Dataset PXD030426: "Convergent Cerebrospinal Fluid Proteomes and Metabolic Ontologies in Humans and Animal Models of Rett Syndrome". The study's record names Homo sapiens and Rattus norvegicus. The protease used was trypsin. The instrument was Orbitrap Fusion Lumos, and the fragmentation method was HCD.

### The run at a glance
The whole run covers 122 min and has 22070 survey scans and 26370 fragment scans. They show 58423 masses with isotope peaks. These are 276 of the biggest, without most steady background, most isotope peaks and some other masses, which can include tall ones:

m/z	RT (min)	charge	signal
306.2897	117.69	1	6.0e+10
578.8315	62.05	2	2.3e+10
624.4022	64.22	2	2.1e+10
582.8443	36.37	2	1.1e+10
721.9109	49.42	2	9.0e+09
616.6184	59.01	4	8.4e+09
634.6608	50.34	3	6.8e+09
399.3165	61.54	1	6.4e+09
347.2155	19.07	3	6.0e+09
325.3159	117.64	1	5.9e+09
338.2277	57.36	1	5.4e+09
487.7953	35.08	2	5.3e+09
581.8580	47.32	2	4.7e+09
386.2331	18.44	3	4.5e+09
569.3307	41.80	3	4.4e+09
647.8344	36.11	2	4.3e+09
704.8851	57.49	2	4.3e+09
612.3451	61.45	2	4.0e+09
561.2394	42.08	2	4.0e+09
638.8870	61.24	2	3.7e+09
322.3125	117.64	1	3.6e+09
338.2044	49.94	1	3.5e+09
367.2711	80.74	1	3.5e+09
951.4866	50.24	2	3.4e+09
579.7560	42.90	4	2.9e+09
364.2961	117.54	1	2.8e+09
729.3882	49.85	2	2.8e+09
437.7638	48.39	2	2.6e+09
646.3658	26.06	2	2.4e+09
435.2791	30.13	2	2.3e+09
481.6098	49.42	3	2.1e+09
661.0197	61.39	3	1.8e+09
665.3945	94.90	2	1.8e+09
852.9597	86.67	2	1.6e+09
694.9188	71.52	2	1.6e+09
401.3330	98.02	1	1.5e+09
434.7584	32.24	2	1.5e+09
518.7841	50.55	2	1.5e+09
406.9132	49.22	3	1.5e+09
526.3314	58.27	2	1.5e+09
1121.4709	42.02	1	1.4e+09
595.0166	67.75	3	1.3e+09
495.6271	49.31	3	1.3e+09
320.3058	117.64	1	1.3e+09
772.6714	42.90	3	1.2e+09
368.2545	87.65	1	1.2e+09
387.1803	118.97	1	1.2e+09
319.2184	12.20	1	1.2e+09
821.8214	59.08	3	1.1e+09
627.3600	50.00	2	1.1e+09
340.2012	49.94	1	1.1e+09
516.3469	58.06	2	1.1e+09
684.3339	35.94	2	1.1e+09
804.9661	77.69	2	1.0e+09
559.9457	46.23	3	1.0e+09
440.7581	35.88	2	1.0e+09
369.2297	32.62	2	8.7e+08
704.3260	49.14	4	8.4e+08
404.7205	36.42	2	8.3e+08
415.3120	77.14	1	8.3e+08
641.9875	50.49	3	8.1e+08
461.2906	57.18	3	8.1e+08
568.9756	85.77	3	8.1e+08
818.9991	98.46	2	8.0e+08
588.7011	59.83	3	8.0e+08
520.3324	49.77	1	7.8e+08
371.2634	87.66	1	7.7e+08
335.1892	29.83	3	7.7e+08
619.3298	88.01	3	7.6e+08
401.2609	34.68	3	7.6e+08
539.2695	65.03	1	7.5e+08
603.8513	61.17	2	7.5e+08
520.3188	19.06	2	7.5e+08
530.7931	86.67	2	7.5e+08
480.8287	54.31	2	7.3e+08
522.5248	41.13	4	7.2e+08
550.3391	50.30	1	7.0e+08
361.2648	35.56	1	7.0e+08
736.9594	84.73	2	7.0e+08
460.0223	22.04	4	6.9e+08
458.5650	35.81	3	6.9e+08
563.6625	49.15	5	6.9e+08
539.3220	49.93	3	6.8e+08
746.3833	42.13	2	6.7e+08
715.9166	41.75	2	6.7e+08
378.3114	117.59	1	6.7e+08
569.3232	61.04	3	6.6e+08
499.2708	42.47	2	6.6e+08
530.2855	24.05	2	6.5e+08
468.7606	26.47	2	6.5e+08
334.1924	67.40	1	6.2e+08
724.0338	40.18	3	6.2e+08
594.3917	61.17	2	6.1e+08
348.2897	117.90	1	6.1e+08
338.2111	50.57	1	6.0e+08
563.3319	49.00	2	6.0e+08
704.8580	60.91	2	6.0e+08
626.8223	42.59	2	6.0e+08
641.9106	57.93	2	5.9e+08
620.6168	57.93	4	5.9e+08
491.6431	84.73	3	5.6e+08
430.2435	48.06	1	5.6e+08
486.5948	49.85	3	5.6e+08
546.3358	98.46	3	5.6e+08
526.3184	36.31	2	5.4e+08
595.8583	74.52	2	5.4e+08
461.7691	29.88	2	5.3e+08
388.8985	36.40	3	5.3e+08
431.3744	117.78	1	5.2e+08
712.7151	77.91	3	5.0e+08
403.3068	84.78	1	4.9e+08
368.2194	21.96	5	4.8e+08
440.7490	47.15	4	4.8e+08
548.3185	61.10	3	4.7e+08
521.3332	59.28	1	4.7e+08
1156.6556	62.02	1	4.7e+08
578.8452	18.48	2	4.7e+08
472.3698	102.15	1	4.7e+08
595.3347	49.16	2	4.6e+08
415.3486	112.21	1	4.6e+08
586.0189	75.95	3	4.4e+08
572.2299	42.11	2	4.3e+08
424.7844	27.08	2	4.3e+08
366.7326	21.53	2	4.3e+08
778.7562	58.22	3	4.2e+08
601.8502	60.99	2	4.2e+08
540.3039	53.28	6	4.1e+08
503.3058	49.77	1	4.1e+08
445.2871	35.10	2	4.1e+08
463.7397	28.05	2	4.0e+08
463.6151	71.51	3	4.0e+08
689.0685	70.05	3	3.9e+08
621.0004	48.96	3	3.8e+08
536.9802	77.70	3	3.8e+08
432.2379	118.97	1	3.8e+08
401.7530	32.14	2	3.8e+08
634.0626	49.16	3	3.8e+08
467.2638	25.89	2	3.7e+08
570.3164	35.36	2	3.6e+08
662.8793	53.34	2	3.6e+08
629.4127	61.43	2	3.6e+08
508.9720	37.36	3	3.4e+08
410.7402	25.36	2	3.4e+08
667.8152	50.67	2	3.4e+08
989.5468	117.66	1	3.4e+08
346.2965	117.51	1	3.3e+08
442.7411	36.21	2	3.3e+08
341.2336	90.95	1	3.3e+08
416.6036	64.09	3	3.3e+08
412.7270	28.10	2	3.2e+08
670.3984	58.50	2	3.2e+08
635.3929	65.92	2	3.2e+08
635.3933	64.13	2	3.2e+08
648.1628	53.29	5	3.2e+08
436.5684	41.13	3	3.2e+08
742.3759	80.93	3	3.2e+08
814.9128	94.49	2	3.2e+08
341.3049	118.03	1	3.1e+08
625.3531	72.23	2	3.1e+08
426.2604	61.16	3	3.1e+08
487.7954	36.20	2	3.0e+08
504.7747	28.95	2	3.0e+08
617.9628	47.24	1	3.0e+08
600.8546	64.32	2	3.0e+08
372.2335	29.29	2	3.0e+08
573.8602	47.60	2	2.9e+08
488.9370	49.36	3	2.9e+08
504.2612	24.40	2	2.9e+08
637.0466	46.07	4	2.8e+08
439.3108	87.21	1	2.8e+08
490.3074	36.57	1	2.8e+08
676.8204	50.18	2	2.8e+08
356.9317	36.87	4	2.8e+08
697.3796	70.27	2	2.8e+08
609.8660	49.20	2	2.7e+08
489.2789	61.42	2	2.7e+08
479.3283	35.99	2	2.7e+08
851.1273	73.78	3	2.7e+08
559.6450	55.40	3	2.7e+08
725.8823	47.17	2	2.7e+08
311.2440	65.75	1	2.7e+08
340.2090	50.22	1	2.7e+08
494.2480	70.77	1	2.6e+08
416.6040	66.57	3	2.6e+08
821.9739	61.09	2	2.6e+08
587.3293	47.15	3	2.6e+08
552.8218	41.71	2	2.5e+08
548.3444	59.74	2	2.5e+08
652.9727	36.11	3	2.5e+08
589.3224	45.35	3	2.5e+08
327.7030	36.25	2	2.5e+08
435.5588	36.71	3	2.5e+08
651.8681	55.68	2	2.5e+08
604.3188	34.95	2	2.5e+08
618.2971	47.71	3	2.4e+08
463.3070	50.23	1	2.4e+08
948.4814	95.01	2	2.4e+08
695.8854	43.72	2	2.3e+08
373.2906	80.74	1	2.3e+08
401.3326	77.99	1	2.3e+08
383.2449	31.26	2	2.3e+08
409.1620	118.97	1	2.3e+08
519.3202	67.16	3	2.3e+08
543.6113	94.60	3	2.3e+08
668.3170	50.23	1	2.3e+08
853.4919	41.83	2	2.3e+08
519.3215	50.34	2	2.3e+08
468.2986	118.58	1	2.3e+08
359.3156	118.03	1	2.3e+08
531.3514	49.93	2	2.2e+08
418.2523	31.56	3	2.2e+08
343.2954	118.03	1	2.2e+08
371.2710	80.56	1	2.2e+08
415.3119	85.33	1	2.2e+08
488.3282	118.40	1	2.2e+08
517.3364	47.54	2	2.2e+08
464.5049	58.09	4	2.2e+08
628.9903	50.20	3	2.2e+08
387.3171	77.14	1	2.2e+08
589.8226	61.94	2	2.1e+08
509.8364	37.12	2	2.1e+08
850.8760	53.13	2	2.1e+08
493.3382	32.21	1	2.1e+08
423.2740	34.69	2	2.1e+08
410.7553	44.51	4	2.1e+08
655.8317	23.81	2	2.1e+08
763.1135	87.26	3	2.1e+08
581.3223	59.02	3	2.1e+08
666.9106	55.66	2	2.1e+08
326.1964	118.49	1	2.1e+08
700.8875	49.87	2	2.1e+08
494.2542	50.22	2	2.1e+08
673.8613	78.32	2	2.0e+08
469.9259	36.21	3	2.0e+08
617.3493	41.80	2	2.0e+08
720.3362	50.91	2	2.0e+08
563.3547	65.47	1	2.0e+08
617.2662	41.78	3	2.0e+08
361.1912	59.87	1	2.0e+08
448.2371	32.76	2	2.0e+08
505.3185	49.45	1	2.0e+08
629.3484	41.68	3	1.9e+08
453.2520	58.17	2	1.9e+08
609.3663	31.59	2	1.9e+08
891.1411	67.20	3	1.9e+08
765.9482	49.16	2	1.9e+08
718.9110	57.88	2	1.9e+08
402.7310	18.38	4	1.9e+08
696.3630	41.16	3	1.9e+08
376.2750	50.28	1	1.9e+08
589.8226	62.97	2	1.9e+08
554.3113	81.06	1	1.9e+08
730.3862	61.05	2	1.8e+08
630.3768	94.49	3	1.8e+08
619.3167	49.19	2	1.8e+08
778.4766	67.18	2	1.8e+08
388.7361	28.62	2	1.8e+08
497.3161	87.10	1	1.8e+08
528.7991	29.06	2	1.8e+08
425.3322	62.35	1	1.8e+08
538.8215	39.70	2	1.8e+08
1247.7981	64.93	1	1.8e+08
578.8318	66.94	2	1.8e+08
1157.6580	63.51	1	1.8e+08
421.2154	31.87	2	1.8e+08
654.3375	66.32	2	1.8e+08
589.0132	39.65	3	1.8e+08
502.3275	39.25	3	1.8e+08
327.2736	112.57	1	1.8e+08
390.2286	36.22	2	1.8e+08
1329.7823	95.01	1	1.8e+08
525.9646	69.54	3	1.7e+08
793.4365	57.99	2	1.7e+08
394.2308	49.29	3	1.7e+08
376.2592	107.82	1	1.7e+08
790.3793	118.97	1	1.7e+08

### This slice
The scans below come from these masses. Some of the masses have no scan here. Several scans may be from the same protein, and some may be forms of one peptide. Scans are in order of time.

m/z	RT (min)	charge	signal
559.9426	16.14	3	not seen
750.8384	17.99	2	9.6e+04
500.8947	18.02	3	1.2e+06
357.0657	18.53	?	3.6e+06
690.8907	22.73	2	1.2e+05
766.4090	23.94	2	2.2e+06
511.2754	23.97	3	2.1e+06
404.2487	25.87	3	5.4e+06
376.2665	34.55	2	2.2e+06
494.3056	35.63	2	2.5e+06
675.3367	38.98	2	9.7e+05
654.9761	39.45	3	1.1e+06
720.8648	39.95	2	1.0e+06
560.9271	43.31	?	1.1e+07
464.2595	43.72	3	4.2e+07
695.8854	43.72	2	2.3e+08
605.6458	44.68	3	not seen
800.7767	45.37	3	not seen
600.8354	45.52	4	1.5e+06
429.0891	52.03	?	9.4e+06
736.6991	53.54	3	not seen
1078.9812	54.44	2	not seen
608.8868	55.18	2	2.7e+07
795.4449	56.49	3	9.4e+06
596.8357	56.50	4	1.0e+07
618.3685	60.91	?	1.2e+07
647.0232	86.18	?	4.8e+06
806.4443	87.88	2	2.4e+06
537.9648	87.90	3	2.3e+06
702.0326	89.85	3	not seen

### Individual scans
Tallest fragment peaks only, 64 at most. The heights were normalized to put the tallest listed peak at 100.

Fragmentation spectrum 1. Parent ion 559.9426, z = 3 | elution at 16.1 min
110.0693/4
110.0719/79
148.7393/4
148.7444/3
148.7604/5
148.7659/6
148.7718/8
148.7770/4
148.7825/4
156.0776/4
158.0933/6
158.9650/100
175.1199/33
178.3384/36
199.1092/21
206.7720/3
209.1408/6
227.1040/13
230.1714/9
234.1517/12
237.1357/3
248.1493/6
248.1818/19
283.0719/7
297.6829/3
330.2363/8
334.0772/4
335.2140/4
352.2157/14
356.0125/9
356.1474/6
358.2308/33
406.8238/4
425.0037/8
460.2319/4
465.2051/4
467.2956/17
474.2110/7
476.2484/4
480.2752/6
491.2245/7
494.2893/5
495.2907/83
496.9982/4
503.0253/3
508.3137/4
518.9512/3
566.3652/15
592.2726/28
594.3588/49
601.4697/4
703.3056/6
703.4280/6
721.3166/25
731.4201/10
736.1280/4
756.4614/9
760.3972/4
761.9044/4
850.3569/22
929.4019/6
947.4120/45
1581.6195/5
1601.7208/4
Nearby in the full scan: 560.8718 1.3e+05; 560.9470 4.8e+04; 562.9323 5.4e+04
Top hit: [TMT6plex]-QHVHPEETGGSDR, almost certain, 99%
Source protein: Ribonuclease 4 (RNASE4, P34096, Homo sapiens)
Fragment ions: 495.2907 [b2], 110.0719 [H immonium], 594.3588 [b3], 947.4120 [y9], 175.1199 [y1], 358.2308 [b1], 592.2726 [y6], 721.3166 [y7], 850.3569 [y8], 199.1092 [internal-PE-CO], 467.2956 [a2], 566.3652 [a3], 227.1040 [internal-PE], 731.4201 [b4], 230.1714 [cleaved tag], 330.2363 [a1], 474.2110 [y9++], 491.2245 [y5], 703.4280 [a4], 248.1493 [b2++], 356.1474 [internal-PEE], 158.0933 [y1-NH3], 209.1408 [internal-HV-CO], 703.3056 [y7-H2O], 929.4019 [y9-H2O], 465.2051 [y9-H2O++], 297.6829 [b3++], 237.1357 [internal-HV]

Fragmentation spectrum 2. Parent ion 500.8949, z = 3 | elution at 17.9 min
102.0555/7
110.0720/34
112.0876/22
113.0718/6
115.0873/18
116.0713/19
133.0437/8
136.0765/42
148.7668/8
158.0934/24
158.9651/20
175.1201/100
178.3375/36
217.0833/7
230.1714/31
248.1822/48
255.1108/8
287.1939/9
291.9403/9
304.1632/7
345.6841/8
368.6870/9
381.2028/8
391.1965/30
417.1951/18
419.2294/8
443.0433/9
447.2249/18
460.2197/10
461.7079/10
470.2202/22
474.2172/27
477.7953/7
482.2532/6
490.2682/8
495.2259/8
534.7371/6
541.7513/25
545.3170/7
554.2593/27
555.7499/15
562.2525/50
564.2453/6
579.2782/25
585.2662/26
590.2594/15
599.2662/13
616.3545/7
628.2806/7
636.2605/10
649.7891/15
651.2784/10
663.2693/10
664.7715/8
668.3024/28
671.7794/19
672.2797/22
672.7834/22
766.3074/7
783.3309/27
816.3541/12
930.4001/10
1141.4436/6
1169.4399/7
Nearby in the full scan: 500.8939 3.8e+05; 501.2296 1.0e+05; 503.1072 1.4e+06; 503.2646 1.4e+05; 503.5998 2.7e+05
Top hit: [TMT6plex]-GC[Carbamidomethyl]DRDNYSER, almost certain, 99%
Source protein: Calsyntenin-3 (CLSTN3, Q9BQT9, Homo sapiens)
Fragment ions: 175.1201 [y1], 562.2525 [b3], 136.0765 [Y immonium], 230.1714 [cleaved tag], 391.1965 [y3], 668.3024 [y5], 554.2593 [y4], 783.3309 [y6], 474.2172 [b6++], 158.0934 [y1-NH3], 470.2202 [y7++], 112.0876 [R-NH3 immonium], 417.1951 [b5++], 447.2249 [b2], 590.2594 [b8-H2O++], 555.7499 [b7++], 599.2662 [b8++], 816.3541 [b5-NH3], 461.7079 [y7-NH3++], 651.2784 [y5-NH3], 930.4001 [b6-NH3], 287.1939 [b1], 133.0437 [C(cam) immonium], 419.2294 [a2], 495.2259 [p-NH3+++], 304.1632 [y2], 217.0833 [internal-SE], 766.3074 [y6-NH3], 102.0555 [E immonium]

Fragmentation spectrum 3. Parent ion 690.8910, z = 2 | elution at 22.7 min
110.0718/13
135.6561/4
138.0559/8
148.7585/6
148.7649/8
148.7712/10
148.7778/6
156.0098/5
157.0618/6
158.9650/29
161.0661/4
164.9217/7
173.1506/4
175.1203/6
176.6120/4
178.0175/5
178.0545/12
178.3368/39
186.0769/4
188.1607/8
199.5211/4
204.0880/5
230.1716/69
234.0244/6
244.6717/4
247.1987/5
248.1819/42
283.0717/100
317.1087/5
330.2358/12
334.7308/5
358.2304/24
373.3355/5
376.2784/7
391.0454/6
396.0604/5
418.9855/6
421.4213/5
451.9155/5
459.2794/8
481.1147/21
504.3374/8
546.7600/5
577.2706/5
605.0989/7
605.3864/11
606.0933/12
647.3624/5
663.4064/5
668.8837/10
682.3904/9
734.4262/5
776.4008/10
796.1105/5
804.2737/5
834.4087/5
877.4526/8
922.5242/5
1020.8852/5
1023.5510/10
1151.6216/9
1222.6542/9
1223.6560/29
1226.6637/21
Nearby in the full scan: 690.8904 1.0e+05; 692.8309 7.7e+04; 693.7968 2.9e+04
Top hit: [TMT6plex]-QTTSETQK[TMT6plex], more likely than not, 80% / something else, less likely, 20%
Source protein: Neuropilin and tolloid-like protein 1 (NETO1, Q8TDF5, Homo sapiens), if the peptide is right
Fragment ions: 230.1716 [cleaved tag], 358.2304 [b1], 330.2358 [a1], 605.3864 [y3], 776.4008 [b5], 1023.5510 [y7], 504.3374 [y2], 877.4526 [b6], 459.2794 [b2], 376.2784 [y1], 734.4262 [y4], 647.3624 [b4]

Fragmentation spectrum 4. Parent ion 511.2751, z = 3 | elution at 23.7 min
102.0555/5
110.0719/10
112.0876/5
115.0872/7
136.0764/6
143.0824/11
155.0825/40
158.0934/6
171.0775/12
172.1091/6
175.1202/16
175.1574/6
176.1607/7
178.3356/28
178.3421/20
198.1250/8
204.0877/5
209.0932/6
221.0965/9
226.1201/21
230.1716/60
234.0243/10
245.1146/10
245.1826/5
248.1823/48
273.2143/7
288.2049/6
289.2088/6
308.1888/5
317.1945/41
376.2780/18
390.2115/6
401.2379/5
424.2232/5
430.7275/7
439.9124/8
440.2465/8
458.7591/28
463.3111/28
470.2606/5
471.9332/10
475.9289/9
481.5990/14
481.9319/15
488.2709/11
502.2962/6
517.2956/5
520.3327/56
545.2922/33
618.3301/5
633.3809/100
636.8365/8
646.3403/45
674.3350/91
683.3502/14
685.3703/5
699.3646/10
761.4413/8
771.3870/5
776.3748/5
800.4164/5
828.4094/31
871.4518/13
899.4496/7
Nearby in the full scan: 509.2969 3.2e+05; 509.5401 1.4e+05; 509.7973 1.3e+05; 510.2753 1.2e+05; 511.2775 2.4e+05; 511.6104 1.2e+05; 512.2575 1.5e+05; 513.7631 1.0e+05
Top hit: [TMT6plex]-GNSGEPGAP[Oxidation]GSK[TMT6plex], highly likely, 90%
Source protein: Collagen alpha-1(I) chain (COL1A1, P02452, Homo sapiens)
Fragment ions: 633.3809 [y4], 674.3350 [b5], 230.1716 [cleaved tag], 520.3327 [y3], 646.3403 [a5], 317.1945 [y4++], 155.0825 [internal-PG], 545.2922 [b4], 828.4094 [b7], 463.3111 [y2], 226.1201 [internal-PGA], 376.2780 [y1], 871.4518 [a8], 171.0775 [internal-P[Oxidation]G], 488.2709 [b3], 143.0824 [internal-P[Oxidation]G-CO], 761.4413 [y6], 899.4496 [b8], 308.1888 [y4-H2O++], 401.2379 [b2], 517.2956 [a4], 771.3870 [b6], 470.2606 [b3-H2O], 102.0555 [E immonium], 800.4164 [a7]

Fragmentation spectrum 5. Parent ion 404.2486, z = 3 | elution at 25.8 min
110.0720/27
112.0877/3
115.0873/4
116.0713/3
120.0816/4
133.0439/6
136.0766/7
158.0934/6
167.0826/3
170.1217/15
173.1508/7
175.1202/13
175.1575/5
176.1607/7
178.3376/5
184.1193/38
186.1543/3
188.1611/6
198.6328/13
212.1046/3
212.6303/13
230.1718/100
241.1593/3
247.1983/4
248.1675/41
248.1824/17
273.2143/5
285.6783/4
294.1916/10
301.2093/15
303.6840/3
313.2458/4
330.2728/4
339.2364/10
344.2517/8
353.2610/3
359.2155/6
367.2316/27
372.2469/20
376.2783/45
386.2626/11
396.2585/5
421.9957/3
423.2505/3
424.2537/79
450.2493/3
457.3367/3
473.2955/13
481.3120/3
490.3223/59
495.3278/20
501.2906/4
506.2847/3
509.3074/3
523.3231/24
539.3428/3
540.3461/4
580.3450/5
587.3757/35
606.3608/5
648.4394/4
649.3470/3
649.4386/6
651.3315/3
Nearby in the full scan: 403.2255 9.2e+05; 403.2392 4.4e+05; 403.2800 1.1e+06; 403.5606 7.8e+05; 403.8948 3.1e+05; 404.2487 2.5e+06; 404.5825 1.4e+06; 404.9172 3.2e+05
Top hit: [TMT6plex]-HGVTPNK[TMT6plex], highly likely, 95%
Source protein: Calsyntenin-3 (CLSTN3, Q9BQT9, Homo sapiens)
Fragment ions: 230.1718 [cleaved tag], 424.2537 [b2], 490.3223 [y2], 376.2783 [y1], 184.1193 [b1++], 587.3757 [y3], 367.2316 [b1], 110.0720 [H immonium], 523.3231 [b3], 495.3278 [a3], 212.6303 [b2++], 473.2955 [y2-NH3], 339.2364 [a1], 294.1916 [y3++], 606.3608 [b4-H2O], 396.2585 [a2], 285.6783 [y3-NH3++], 303.6840 [b4-H2O++], 212.1046 [internal-PN]

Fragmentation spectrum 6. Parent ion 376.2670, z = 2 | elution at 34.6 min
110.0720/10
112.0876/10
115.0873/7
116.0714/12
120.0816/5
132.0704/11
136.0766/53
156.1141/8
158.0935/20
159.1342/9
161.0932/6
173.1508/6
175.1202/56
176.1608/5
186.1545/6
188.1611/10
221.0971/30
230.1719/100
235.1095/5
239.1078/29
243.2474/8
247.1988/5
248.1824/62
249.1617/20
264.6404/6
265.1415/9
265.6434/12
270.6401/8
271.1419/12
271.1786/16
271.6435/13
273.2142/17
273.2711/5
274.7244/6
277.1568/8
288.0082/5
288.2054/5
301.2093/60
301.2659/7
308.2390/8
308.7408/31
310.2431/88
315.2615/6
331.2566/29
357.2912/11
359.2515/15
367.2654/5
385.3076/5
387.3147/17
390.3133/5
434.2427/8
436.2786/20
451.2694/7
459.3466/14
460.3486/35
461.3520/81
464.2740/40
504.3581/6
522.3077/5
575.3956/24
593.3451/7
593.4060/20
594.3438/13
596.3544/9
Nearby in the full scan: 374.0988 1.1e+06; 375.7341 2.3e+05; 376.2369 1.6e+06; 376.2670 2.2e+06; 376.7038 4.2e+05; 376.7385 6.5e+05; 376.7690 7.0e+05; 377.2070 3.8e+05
Top hit: none found

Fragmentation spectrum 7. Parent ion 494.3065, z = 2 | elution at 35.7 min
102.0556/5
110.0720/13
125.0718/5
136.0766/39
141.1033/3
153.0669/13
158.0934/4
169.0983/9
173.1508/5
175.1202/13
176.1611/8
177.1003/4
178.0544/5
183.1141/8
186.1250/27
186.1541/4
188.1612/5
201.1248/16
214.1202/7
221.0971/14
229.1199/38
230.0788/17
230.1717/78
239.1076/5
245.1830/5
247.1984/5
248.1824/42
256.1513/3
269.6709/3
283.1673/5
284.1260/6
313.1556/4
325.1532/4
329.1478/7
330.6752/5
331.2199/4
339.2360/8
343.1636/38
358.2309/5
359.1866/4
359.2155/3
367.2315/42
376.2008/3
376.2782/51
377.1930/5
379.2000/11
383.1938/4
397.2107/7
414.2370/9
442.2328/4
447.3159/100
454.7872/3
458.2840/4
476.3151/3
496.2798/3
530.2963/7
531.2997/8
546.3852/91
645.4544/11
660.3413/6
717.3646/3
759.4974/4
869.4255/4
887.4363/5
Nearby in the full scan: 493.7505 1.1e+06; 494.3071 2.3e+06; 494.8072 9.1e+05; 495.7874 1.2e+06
Top hit: LDNVVAK[TMT6plex], almost certain, 98%
Source protein: Isoform 2 of Neuroendocrine protein 7B2 (SCG5, P05408-2, Homo sapiens) (or a close relative)
Fragment ions: 447.3159 [y2], 546.3852 [y3], 230.1717 [cleaved tag], 376.2782 [y1], 343.1636 [b3], 229.1199 [b2], 186.1250 [internal-NV-CO], 230.0788 [internal-DN], 201.1248 [a2], 645.4544 [y4], 414.2370 [a4], 329.1478 [internal-DNV], 214.1202 [internal-NV], 442.2328 [b4], 759.4974 [y5], 325.1532 [b3-H2O]

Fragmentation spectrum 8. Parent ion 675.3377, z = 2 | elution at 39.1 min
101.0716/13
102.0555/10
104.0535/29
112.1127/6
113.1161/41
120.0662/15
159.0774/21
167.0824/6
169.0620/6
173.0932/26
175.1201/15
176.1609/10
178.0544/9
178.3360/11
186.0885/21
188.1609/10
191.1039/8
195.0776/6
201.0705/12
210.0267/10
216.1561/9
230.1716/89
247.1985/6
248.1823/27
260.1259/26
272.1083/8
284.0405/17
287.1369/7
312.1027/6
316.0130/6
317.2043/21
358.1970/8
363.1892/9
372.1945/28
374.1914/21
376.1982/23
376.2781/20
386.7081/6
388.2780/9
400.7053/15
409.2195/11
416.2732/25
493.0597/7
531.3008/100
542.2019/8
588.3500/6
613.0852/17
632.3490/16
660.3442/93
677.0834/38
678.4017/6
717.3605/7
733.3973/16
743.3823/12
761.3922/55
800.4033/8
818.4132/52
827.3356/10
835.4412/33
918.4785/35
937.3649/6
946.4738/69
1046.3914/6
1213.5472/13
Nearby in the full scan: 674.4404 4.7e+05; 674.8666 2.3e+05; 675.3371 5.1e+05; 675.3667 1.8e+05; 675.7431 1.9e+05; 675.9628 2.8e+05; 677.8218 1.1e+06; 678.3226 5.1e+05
Top hit: unidentified

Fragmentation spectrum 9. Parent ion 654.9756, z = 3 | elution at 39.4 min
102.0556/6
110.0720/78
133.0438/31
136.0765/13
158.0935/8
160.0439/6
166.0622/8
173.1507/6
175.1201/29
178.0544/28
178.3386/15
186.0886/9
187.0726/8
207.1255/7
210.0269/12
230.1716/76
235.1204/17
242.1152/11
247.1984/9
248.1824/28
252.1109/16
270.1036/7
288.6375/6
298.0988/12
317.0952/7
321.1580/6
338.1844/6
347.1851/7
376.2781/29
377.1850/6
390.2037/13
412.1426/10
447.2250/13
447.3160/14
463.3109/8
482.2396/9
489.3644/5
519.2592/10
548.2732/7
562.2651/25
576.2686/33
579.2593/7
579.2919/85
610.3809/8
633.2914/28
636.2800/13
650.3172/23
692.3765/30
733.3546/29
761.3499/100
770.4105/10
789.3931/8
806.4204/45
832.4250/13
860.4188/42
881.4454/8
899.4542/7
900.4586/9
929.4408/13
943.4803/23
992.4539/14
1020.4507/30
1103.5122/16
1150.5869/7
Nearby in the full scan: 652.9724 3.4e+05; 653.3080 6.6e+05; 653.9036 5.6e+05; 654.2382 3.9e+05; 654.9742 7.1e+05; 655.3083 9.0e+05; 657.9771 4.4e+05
Top hit: [TMT6plex]-C[Carbamidomethyl]GEGQVC[Carbamidomethyl]HNLPGSYR, almost certain, 99%
Source protein: Fibulin-2 (FBLN2, P98095, Homo sapiens)
Fragment ions: 761.3499 [b5], 579.2919 [y5], 110.0720 [H immonium], 230.1716 [cleaved tag], 806.4204 [y7], 860.4188 [b6], 576.2686 [b3], 133.0438 [C(cam) immonium], 1020.4507 [b7], 692.3765 [y6], 175.1201 [y1], 733.3546 [a5], 633.2914 [b4], 562.2651 [y5-NH3], 943.4803 [y8], 252.1109 [internal-HN], 1103.5122 [y9], 992.4539 [a7], 390.2037 [b1], 136.0765 [Y immonium], 447.2250 [b2], 636.2800 [b9++], 832.4250 [a6], 298.0988 [internal-C[Carbamidomethyl]H], 242.1152 [internal-PGS], 412.1426 [internal-C[Carbamidomethyl]HN], 482.2396 [y4], 186.0886 [internal-GQ], 187.0726 [internal-GE], 158.0935 [y1-NH3], 789.3931 [y7-NH3], 270.1036 [internal-C[Carbamidomethyl]H-CO], 579.2593 [b8++], 548.2732 [a3], 338.1844 [y2], 321.1580 [y2-NH3], 102.0556 [E immonium]

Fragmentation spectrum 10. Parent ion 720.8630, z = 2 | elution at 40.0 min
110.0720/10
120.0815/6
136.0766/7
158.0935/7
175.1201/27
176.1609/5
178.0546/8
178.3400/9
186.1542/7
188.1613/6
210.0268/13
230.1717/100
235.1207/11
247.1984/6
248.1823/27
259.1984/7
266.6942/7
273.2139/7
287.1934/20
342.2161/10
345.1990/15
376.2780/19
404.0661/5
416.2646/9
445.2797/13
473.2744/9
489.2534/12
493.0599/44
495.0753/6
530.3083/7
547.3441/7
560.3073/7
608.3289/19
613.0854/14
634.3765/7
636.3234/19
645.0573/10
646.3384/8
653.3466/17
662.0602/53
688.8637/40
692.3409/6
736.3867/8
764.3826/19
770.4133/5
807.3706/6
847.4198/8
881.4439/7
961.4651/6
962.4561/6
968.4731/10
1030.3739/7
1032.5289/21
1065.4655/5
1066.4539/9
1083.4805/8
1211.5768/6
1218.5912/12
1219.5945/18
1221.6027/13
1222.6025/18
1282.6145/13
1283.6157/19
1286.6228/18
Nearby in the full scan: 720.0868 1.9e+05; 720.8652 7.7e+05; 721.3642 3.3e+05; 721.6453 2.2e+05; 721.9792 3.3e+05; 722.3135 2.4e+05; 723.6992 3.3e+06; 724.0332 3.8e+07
Top hit: [TMT6plex]-GWSC[Carbamidomethyl]SSGNK[TMT6plex], highly likely, 90%
Source protein: Chemokine-like protein TAFA-2 (TAFA2, Q8N3H0, Homo sapiens) (or a close relative)
Fragment ions: 230.1717 [cleaved tag], 287.1934 [b1], 376.2780 [y1], 445.2797 [a2], 968.4731 [y7], 473.2744 [b2], 634.3765 [y4], 881.4439 [y6], 560.3073 [b3], 547.3441 [y3], 259.1984 [a1], 807.3706 [b5], 1065.4655 [b8]

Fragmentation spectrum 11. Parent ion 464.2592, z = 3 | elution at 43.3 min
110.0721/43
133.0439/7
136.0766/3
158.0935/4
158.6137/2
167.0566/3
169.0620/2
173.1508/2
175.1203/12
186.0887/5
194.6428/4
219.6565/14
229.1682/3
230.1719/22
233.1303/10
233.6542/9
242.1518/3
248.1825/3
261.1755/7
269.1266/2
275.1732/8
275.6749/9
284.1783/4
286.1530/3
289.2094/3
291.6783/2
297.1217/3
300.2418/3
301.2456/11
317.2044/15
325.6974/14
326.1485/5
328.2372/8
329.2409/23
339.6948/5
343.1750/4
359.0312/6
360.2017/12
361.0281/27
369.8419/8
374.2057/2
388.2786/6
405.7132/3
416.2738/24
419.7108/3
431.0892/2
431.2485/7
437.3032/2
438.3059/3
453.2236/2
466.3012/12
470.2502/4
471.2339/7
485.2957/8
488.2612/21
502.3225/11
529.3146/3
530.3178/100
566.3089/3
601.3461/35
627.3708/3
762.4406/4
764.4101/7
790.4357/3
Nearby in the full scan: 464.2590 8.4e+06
Top hit: [TMT6plex]-SVNPYLQGQR, almost certain, 99%
Source protein: Isoform 2 of Neuroendocrine protein 7B2 (SCG5, P05408-2, Homo sapiens) (or a close relative)
Fragment ions: 530.3178 [b3], 601.3461 [y5], 416.2738 [b2], 230.1719 [cleaved tag], 488.2612 [y4], 317.2044 [b1], 175.1203 [y1], 360.2017 [y3], 502.3225 [a3], 764.4101 [y6], 471.2339 [y4-NH3], 388.2786 [a2], 186.0887 [internal-QG], 343.1750 [y3-NH3], 470.2502 [y4-H2O], 762.4406 [a5], 158.0935 [y1-NH3], 790.4357 [b5], 286.1530 [y2-NH3], 289.2094 [a1], 627.3708 [b4], 136.0766 [Y immonium], 242.1518 [internal-LQ]

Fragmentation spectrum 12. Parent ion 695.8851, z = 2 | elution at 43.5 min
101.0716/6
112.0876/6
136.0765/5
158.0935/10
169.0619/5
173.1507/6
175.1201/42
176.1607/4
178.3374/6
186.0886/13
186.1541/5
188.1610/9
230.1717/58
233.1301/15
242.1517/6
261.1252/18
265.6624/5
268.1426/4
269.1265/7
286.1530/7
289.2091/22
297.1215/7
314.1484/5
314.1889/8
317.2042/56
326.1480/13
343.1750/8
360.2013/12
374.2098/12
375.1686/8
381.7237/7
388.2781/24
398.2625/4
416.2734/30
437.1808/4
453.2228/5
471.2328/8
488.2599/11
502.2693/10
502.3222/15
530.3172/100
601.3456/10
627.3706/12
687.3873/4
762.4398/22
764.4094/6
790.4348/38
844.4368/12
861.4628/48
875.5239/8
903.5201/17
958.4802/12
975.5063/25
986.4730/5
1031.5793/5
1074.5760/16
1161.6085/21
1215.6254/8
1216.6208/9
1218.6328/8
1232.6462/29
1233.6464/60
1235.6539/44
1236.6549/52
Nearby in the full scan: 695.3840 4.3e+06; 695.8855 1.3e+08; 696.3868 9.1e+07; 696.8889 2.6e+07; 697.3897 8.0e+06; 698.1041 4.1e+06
The same neutral mass as scan 11, in a different charge state and at about the same time. The peaks in common include that scan's b3, b4, b5, y1, y3, y4, y5 and y6.
Top hit: [TMT6plex]-SVNPYLQGQR, almost certain, 99%
Source protein: Isoform 2 of Neuroendocrine protein 7B2 (SCG5, P05408-2, Homo sapiens) (or a close relative)
Fragment ions: 530.3172 [b3], 230.1717 [cleaved tag], 317.2042 [b1], 861.4628 [y7], 175.1201 [y1], 790.4348 [b5], 416.2734 [b2], 975.5063 [y8], 388.2781 [a2], 762.4398 [a5], 289.2091 [a1], 261.1252 [internal-PY], 903.5201 [b6], 1074.5760 [y9], 233.1301 [internal-PY-CO], 502.3222 [a3], 186.0886 [internal-QG], 360.2013 [y3], 844.4368 [y7-NH3], 627.3706 [b4], 374.2098 [internal-PYL], 958.4802 [y8-NH3], 488.2599 [y4], 502.2693 [internal-PYLQ], 601.3456 [y5], 158.0935 [y1-NH3], 343.1750 [y3-NH3], 375.1686 [internal-NPY], 875.5239 [a6], 471.2328 [y4-NH3], 286.1530 [y2-NH3], 764.4094 [y6], 242.1517 [internal-LQ], 101.0716 [Q immonium], 112.0876 [R-NH3 immonium], 1031.5793 [b7], 314.1484 [internal-QGQ], 136.0765 [Y immonium], 398.2625 [b2-H2O]

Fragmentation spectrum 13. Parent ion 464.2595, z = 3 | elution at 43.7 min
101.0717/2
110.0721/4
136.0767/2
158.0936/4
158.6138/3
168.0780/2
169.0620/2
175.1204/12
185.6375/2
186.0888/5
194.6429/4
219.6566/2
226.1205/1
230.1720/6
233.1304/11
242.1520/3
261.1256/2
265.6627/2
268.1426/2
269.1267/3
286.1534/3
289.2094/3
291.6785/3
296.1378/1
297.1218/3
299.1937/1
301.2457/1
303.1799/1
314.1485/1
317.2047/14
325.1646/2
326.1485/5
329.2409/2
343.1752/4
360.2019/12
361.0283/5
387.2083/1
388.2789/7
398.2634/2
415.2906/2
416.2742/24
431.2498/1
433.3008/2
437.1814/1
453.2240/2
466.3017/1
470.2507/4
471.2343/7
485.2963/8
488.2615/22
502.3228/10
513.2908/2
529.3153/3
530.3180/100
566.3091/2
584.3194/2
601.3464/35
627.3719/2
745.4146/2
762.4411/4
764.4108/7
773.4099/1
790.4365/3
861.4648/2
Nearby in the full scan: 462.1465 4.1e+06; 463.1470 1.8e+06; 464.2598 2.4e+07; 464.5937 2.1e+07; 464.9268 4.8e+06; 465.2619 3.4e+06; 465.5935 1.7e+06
Same precursor as scan 11 and at about the same time. Shared peaks include scan 11's b3, b4, b5, y1, y3, y4, y5 and y6.
Top hit: [TMT6plex]-SVNPYLQGQR, almost certain, 99%
Source protein: Isoform 2 of Neuroendocrine protein 7B2 (SCG5, P05408-2, Homo sapiens) (or a close relative)
Fragment ions: 530.3180 [b3], 601.3464 [y5], 416.2742 [b2], 488.2615 [y4], 317.2047 [b1], 360.2019 [y3], 175.1204 [y1], 233.1304 [internal-PY-CO], 502.3228 [a3], 764.4108 [y6], 388.2789 [a2], 471.2343 [y4-NH3], 230.1720 [cleaved tag], 186.0888 [internal-QG], 343.1752 [y3-NH3], 762.4411 [a5], 470.2507 [y4-H2O], 158.0936 [y1-NH3], 790.4365 [b5], 286.1534 [y2-NH3], 242.1520 [internal-LQ], 289.2094 [a1], 627.3719 [b4], 261.1256 [internal-PY], 136.0767 [Y immonium], 584.3194 [y5-NH3], 861.4648 [y7], 513.2908 [b3-NH3], 101.0717 [Q immonium], 398.2634 [b2-H2O], 314.1485 [internal-QGQ], 773.4099 [b5-NH3], 303.1799 [y2]

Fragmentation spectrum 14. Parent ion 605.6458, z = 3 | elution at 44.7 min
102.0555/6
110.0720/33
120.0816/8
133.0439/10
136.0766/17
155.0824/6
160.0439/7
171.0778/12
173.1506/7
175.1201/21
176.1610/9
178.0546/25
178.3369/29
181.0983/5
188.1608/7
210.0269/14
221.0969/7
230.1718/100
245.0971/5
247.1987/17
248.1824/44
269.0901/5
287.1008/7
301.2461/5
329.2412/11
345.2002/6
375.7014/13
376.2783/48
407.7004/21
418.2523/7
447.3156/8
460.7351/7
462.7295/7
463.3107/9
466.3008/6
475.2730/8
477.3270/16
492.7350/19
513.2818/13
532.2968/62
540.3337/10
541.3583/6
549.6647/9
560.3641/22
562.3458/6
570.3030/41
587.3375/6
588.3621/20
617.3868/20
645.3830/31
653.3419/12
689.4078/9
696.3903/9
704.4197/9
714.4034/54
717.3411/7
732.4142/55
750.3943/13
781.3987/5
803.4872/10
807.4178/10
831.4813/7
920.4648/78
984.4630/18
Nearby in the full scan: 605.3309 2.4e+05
Top hit: [TMT6plex]-STGGISVP[Oxidation]GPM[Oxidation]GPSGPR, more likely than not, 70% / something else, less likely, 30%
Source protein: Collagen alpha-1(I) chain (COL1A1, P02452, Homo sapiens), if the peptide is right
Fragment ions: 230.1718 [cleaved tag], 920.4648 [y10-CH4SO], 532.2968 [b4], 732.4142 [b6], 714.4034 [b6-H2O], 570.3030 [y6], 645.3830 [b5], 407.7004 [y8++], 175.1201 [y1], 617.3868 [a5], 492.7350 [y10++], 984.4630 [y10], 375.7014 [y8-CH4SO++], 750.3943 [y8-CH4SO], 513.2818 [y5], 653.3419 [y7-CH4SO], 803.4872 [a7], 807.4178 [y9-CH4SO], 704.4197 [a6], 475.2730 [b3], 717.3411 [y7], 831.4813 [b7], 418.2523 [b2], 460.7351 [y10-CH4SO++]

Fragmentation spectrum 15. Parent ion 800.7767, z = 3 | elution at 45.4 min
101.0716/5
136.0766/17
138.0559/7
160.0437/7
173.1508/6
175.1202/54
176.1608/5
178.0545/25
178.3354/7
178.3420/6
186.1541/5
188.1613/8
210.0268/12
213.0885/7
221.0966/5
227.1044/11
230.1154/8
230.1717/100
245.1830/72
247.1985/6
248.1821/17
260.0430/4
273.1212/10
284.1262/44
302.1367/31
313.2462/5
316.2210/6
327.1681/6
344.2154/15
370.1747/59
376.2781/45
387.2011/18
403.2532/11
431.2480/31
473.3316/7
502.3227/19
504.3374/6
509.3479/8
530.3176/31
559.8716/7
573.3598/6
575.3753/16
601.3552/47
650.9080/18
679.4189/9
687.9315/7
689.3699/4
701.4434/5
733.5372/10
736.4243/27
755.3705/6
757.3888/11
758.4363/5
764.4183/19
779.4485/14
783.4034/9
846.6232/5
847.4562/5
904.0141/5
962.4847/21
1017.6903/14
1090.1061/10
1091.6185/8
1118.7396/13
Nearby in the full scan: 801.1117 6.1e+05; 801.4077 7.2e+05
Top hit: [TMT6plex]-NSVAYM[Oxidation]DQQTGNLK[TMT6plex]K[TMT6plex], almost certain, 99%
Source protein: Collagen alpha-1(I) chain (COL1A1, P02452, Homo sapiens)
Fragment ions: 230.1717 [cleaved tag], 601.3552 [b4], 376.2781 [y1], 431.2480 [b2], 530.3176 [b3], 736.4243 [a5], 962.4847 [b7-CH4SO], 764.4183 [b5], 502.3227 [a3], 136.0766 [Y immonium], 344.2154 [b1], 1017.6903 [y5], 779.4485 [p-CH4SO+++], 1118.7396 [y6], 403.2532 [a2], 273.1212 [internal-TGN], 733.5372 [y2], 679.4189 [y8-NH3++], 509.3479 [y5++], 687.9315 [y8++], 559.8716 [y6++], 316.2210 [a1], 573.3598 [a4], 847.4562 [b6-CH4SO], 101.0716 [Q immonium], 846.6232 [y3]

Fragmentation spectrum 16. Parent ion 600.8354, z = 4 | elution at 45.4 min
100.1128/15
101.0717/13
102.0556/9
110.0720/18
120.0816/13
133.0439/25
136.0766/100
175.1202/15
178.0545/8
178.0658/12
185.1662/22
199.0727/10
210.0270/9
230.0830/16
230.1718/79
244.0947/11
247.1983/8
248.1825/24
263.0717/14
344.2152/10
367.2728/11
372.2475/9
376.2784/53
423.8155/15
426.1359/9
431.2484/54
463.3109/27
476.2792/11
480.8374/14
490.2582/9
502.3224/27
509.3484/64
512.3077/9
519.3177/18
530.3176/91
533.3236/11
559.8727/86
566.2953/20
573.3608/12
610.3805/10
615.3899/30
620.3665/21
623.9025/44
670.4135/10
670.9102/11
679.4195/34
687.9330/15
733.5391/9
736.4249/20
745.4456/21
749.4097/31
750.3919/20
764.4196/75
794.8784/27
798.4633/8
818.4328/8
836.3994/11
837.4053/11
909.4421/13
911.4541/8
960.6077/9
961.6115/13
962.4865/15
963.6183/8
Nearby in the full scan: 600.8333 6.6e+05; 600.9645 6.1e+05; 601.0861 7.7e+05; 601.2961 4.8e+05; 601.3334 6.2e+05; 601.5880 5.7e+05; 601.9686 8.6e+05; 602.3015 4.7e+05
The same neutral mass as scan 15, at another charge and at about the same time. Recurring here: that scan's b2, b3, b5, y1, y2, y5++, y6++ and y8++.
Top hit: [TMT6plex]-NSVAYM[Oxidation]DQQTGNLK[TMT6plex]K[TMT6plex], almost certain, 99%
Source protein: Collagen alpha-1(I) chain (COL1A1, P02452, Homo sapiens)
Fragment ions: 136.0766 [Y immonium], 530.3176 [b3], 559.8727 [y6++], 230.1718 [cleaved tag], 764.4196 [b5], 509.3484 [y5++], 431.2484 [b2], 376.2784 [y1], 623.9025 [y7++], 679.4195 [y8-NH3++], 615.3899 [y7-NH3++], 502.3224 [a3], 745.4456 [y9++], 736.4249 [a5], 687.9330 [y8++], 423.8155 [y3++], 962.4865 [b7-CH4SO], 480.8374 [y4++], 263.0717 [internal-M[Oxidation]D], 101.0717 [Q immonium], 244.0947 [internal-DQ], 367.2728 [y2++], 344.2152 [b1], 733.5391 [y2], 426.1359 [internal-YM[Oxidation]D], 512.3077 [b3-H2O], 911.4541 [b6]

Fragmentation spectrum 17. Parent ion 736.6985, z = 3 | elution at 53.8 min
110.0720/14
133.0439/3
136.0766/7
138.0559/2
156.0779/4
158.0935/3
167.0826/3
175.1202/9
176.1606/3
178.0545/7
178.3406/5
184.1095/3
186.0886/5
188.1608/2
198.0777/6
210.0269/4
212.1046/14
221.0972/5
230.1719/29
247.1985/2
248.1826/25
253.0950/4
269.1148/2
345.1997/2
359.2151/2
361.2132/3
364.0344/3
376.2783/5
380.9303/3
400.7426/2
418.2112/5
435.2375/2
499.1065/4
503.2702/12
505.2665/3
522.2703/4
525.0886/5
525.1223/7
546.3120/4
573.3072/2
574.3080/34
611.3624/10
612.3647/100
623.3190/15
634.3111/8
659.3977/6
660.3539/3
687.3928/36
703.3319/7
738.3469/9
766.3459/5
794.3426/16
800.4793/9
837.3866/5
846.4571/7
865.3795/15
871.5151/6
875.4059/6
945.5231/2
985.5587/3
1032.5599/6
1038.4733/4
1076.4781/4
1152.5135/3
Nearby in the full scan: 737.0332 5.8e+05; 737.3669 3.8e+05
Top hit: [TMT6plex]-SGEAIIANANYHDTSPYR, almost certain, 99%
Source protein: Adhesion G protein-coupled receptor L3 (ADGRL3, Q9HAR2, Homo sapiens)
Fragment ions: 687.3928 [b5], 574.3080 [b4], 230.1719 [cleaved tag], 623.3190 [y5], 110.0720 [H immonium], 503.2702 [b3], 800.4793 [b6], 175.1202 [y1], 738.3469 [y6], 136.0766 [Y immonium], 875.4059 [y7], 871.5151 [b7], 659.3977 [a5], 418.2112 [y3-NH3], 522.2703 [y4], 546.3120 [a4], 1038.4733 [y8], 1152.5135 [y9], 158.0935 [y1-NH3], 985.5587 [b8], 435.2375 [y3]

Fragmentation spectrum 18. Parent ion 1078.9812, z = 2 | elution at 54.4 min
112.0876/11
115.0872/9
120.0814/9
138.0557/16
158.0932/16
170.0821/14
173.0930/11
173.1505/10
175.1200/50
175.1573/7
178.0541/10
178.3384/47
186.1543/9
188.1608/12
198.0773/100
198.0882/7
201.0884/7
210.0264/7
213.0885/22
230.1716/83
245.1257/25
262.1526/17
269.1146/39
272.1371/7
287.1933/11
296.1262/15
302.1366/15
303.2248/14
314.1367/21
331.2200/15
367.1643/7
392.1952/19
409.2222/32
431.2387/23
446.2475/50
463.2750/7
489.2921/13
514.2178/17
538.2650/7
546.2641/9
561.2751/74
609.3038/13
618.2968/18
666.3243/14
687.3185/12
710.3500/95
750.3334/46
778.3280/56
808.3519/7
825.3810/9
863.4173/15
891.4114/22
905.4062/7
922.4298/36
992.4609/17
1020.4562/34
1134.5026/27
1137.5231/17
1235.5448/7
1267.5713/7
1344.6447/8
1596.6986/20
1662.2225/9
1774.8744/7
Top hit: [TMT6plex]-TDDGC[Carbamidomethyl]LENTPDTAEFSR, almost certain, 99%
Source protein: Isoform 2 of Neuroendocrine protein 7B2 (SCG5, P05408-2, Homo sapiens)
Fragment ions: 710.3500 [y6], 230.1716 [cleaved tag], 561.2751 [b3], 778.3280 [b5], 446.2475 [b2], 175.1200 [y1], 750.3334 [a5], 922.4298 [y8], 1020.4562 [b7], 409.2222 [y3], 1134.5026 [b8], 245.1257 [y2-NH3], 891.4114 [b6], 213.0885 [internal-PD], 314.1367 [internal-TPD], 1596.6986 [y14], 392.1952 [y3-NH3], 618.2968 [b4], 992.4609 [a7], 1137.5231 [y10], 262.1526 [y2], 514.2178 [internal-PDTAE], 158.0932 [y1-NH3], 331.2200 [b1], 302.1366 [internal-TAE], 296.1262 [internal-TPD-H2O], 863.4173 [a6], 303.2248 [a1], 609.3038 [y5], 173.0930 [internal-TA], 112.0876 [R-NH3 immonium], 120.0814 [F immonium], 825.3810 [y7], 808.3519 [y7-NH3], 538.2650 [y4], 1235.5448 [b9], 905.4062 [y8-NH3], 201.0884 [internal-AE]

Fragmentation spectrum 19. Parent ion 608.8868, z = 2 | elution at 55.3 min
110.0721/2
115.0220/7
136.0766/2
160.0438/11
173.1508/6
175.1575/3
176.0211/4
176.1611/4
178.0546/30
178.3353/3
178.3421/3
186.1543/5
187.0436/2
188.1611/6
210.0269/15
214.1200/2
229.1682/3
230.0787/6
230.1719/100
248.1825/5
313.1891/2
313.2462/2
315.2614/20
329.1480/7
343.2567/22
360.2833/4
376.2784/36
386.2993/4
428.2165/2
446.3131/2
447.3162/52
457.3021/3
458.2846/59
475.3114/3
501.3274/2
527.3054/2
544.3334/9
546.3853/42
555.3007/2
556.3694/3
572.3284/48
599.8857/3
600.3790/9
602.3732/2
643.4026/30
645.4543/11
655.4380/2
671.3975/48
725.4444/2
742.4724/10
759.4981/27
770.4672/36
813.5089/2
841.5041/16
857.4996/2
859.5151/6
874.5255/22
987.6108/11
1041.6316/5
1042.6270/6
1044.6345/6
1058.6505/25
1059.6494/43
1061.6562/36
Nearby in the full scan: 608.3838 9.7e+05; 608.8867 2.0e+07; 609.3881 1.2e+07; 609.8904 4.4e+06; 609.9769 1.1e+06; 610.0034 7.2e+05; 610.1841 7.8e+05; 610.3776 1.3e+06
Compared with scan 7, the neutral mass is about 229.16 Da heavier. The peaks in common include that scan's y1, y2, y3, y4 and y5. Moved by the same mass: that scan's b2 to 458.2846, b3 to 572.3284, b4 to 671.3975.
Top hit: [TMT6plex]-LDNVVAK[TMT6plex], almost certain, 99%
Source protein: Isoform 2 of Neuroendocrine protein 7B2 (SCG5, P05408-2, Homo sapiens) (or a close relative)
Fragment ions: 230.1719 [cleaved tag], 458.2846 [b2], 447.3162 [y2], 572.3284 [b3], 671.3975 [b4], 546.3853 [y3], 376.2784 [y1], 770.4672 [b5], 643.4026 [a4], 759.4981 [y5], 874.5255 [y6], 343.2567 [b1], 315.2614 [a1], 841.5041 [b6], 645.4543 [y4], 742.4724 [y5-NH3], 600.3790 [p-NH3++], 544.3334 [a3], 329.1480 [internal-DNV], 230.0787 [internal-DN], 599.8857 [p-H2O++], 555.3007 [b3-NH3], 214.1200 [internal-NV], 813.5089 [a6], 428.2165 [internal-DNVV], 313.1891 [internal-NVV], 857.4996 [y6-NH3]

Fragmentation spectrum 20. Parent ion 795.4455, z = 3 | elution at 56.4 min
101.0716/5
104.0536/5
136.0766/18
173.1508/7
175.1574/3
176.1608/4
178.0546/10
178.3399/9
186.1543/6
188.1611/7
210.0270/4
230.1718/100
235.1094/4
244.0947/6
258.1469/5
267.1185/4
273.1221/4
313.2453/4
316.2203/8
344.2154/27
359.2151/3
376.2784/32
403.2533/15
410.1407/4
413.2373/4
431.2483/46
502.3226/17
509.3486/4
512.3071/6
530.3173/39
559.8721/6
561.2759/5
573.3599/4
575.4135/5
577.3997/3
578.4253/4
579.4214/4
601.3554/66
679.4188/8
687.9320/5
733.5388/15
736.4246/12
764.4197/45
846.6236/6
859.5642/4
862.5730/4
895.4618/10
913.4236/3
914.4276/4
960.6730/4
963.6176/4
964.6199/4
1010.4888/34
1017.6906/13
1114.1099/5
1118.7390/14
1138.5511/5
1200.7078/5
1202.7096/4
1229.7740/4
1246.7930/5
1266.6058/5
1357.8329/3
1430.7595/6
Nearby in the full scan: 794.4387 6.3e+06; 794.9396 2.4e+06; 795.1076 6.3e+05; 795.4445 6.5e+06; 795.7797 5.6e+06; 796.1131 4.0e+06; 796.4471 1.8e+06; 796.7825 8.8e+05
Compared with scan 15, the neutral mass is about 15.99 Da lighter. The peaks in common include scan 15's y1, y2, y3, y5, y5++, y6, y6++ and y8++.
Top hit: [TMT6plex]-NSVAYMDQQTGNLK[TMT6plex]K[TMT6plex], almost certain, 99%
Source protein: Collagen alpha-1(I) chain (COL1A1, P02452, Homo sapiens)
Fragment ions: 230.1718 [cleaved tag], 601.3554 [b4], 431.2483 [b2], 764.4197 [b5], 530.3173 [b3], 1010.4888 [b7], 376.2784 [y1], 344.2154 [b1], 136.0766 [Y immonium], 502.3226 [a3], 733.5388 [y2], 403.2533 [a2], 1118.7390 [y6], 1017.6906 [y5], 736.4246 [a5], 895.4618 [b6], 679.4188 [y8-NH3++], 316.2203 [a1], 559.8721 [y6++], 512.3071 [b3-H2O], 846.6236 [y3], 244.0947 [internal-DQ], 687.9320 [y8++], 1138.5511 [b8], 101.0716 [Q immonium], 104.0536 [M immonium], 1266.6058 [b9], 1246.7930 [y7], 258.1469 [internal-SVA], 960.6730 [y4], 410.1407 [internal-YMD], 235.1094 [internal-AY], 509.3486 [y5++], 413.2373 [b2-H2O], 573.3599 [a4], 273.1221 [internal-TGN], 1229.7740 [y7-NH3], 1357.8329 [y8-NH3]

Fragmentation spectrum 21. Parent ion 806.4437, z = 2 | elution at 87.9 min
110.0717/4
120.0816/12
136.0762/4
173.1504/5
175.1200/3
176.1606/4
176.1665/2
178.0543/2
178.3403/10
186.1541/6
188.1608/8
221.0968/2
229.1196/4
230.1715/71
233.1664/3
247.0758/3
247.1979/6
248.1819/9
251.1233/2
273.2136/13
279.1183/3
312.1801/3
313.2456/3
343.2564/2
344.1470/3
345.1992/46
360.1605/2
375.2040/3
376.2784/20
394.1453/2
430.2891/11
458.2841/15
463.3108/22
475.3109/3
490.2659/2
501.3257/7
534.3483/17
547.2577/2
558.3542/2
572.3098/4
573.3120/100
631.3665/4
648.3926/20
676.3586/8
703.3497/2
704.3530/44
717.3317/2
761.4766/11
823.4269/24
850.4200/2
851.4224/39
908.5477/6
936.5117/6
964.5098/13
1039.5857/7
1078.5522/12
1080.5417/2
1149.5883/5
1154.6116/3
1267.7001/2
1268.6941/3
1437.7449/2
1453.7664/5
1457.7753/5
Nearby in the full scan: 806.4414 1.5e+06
Top hit: [TMT6plex]-DLDMFINASK[TMT6plex], almost certain, 99%
Source protein: Attractin (ATRN, O75882, Homo sapiens)
Fragment ions: 573.3120 [b3], 230.1715 [cleaved tag], 345.1992 [b1], 704.3530 [b4], 851.4224 [b5], 823.4269 [a5], 463.3108 [y2], 648.3926 [y4], 376.2784 [y1], 534.3483 [y3], 458.2841 [b2], 964.5098 [b6], 1078.5522 [b7], 120.0816 [F immonium], 761.4766 [y5], 430.2891 [a2], 676.3586 [a4], 1039.5857 [y7], 908.5477 [y6], 936.5117 [a6], 1149.5883 [b8], 229.1196 [internal-LD], 631.3665 [y4-NH3], 1154.6116 [y8], 247.0758 [internal-DM], 279.1183 [internal-MF], 375.2040 [internal-FIN], 1268.6941 [y9 isotope], 360.1605 [internal-LDM], 1267.7001 [y9], 251.1233 [internal-MF-CO], 394.1453 [internal-DMF]

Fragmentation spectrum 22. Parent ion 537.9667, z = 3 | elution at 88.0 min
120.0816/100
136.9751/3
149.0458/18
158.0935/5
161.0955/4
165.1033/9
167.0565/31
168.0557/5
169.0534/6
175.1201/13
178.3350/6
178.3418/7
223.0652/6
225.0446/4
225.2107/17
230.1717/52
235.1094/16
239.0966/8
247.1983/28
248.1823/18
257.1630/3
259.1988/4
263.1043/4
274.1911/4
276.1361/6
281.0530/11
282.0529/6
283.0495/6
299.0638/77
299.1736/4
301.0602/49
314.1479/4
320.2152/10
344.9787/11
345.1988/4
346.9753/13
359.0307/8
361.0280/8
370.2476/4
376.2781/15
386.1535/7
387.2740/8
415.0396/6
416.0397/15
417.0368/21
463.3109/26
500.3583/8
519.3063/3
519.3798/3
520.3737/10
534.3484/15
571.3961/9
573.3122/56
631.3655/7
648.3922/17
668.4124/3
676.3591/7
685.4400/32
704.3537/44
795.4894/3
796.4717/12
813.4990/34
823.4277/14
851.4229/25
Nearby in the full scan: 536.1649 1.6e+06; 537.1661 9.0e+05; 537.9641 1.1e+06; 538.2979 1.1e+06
The same neutral mass as scan 21, in a different charge state and at about the same time. The peaks in common include that scan's b1, b3, b4, b5, y1, y2, y3 and y4.
Top hit: [TMT6plex]-DLDMFINASK[TMT6plex], almost certain, 99%
Source protein: Attractin (ATRN, O75882, Homo sapiens)
Fragment ions: 120.0816 [F immonium], 573.3122 [b3], 230.1717 [cleaved tag], 704.3537 [b4], 463.3109 [y2], 851.4229 [b5], 648.3922 [y4], 376.2781 [y1], 534.3484 [y3], 823.4277 [a5], 631.3655 [y4-NH3], 676.3591 [a4], 299.1736 [internal-INA], 345.1988 [b1]

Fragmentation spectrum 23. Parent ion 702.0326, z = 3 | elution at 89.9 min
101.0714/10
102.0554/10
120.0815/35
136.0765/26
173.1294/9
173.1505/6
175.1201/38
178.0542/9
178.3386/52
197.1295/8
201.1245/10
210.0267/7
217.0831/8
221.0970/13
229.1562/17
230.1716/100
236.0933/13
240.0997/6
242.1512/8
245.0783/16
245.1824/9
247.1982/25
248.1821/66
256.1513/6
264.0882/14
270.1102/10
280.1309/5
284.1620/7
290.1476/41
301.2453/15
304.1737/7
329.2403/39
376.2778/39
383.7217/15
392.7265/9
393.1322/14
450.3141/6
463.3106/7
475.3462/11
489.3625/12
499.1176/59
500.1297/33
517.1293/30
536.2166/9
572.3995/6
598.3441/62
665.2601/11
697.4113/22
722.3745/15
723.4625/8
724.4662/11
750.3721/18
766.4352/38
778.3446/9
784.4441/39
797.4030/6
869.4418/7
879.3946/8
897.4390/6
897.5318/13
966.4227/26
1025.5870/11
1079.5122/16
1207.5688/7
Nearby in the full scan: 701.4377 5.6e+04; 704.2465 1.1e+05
Top hit: [TMT6plex]-VPGDVSLQLSTLEMDDR, almost certain, 99%
Source protein: V-set and immunoglobulin domain-containing protein 4 (VSIG4, Q9Y279, Homo sapiens)
Fragment ions: 230.1716 [cleaved tag], 598.3441 [b4], 290.1476 [y2], 329.2403 [b1], 784.4441 [b6], 766.4352 [b6-H2O], 175.1201 [y1], 966.4227 [y8], 697.4113 [b5], 1079.5122 [y9], 301.2453 [a1], 897.5318 [b7], 665.2601 [y5], 1025.5870 [b8], 101.0714 [Q immonium], 270.1102 [internal-PGD], 102.0554 [E immonium], 536.2166 [y4], 778.3446 [y6], 879.3946 [y7], 1207.5688 [y10]

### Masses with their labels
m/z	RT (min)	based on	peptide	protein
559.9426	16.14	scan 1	[TMT6plex]-QHVHPEETGGSDR	RNASE4
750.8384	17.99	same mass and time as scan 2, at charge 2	[TMT6plex]-GC[Carbamidomethyl]DRDNYSER	CLSTN3
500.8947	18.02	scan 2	[TMT6plex]-GC[Carbamidomethyl]DRDNYSER	CLSTN3
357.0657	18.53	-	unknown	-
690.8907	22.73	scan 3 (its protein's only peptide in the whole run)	[TMT6plex]-QTTSETQK[TMT6plex] (uncertain)	NETO1, if the peptide is right (rests on one peptide)
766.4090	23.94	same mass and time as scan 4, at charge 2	[TMT6plex]-GNSGEPGAP[Oxidation]GSK[TMT6plex]	COL1A1
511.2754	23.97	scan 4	[TMT6plex]-GNSGEPGAP[Oxidation]GSK[TMT6plex]	COL1A1
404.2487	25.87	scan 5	[TMT6plex]-HGVTPNK[TMT6plex]	CLSTN3
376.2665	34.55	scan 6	unknown	-
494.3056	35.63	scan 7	LDNVVAK[TMT6plex]	SCG5 (or a close relative)
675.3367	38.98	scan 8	unknown	-
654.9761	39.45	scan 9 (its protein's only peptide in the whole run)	[TMT6plex]-C[Carbamidomethyl]GEGQVC[Carbamidomethyl]HNLPGSYR	FBLN2 (rests on one peptide)
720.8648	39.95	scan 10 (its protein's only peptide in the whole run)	[TMT6plex]-GWSC[Carbamidomethyl]SSGNK[TMT6plex]	TAFA2 (or a close relative) (rests on one peptide)
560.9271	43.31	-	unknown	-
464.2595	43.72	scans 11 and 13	[TMT6plex]-SVNPYLQGQR	SCG5 (or a close relative)
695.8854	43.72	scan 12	[TMT6plex]-SVNPYLQGQR	SCG5 (or a close relative)
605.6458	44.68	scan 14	[TMT6plex]-STGGISVP[Oxidation]GPM[Oxidation]GPSGPR (uncertain)	COL1A1, if the peptide is right
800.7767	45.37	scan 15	[TMT6plex]-NSVAYM[Oxidation]DQQTGNLK[TMT6plex]K[TMT6plex]	COL1A1
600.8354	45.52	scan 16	[TMT6plex]-NSVAYM[Oxidation]DQQTGNLK[TMT6plex]K[TMT6plex]	COL1A1
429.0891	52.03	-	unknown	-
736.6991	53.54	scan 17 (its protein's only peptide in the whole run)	[TMT6plex]-SGEAIIANANYHDTSPYR	ADGRL3 (rests on one peptide)
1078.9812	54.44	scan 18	[TMT6plex]-TDDGC[Carbamidomethyl]LENTPDTAEFSR	SCG5
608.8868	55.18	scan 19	[TMT6plex]-LDNVVAK[TMT6plex]	SCG5 (or a close relative)
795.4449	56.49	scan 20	[TMT6plex]-NSVAYMDQQTGNLK[TMT6plex]K[TMT6plex]	COL1A1
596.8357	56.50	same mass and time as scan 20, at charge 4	[TMT6plex]-NSVAYMDQQTGNLK[TMT6plex]K[TMT6plex]	COL1A1
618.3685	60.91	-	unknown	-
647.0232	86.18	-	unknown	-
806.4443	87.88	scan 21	[TMT6plex]-DLDMFINASK[TMT6plex]	ATRN
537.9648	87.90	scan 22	[TMT6plex]-DLDMFINASK[TMT6plex]	ATRN
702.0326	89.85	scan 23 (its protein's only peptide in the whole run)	[TMT6plex]-VPGDVSLQLSTLEMDDR	VSIG4 (rests on one peptide)

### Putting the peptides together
- Scans 2 and 5: 2 peptides of Calsyntenin-3 (CLSTN3, Q9BQT9, Homo sapiens). These scans cover residues 294-303 and 382-388 of its 956 residues.
- Scans 4, 15, 16 and 20: 2 peptides of Collagen alpha-1(I) chain (COL1A1, P02452, Homo sapiens). These scans cover residues 431-442 and 1372-1386 of its 1464 residues. Scan 14 may belong here too.
- Scans 7, 11, 12, 13, 18 and 19: 3 peptides of Isoform 2 of Neuroendocrine protein 7B2 (SCG5, P05408-2, Homo sapiens). These scans cover residues 125-141 and 181-197 of its 211 residues. 2 of the peptides could also come from a close relative.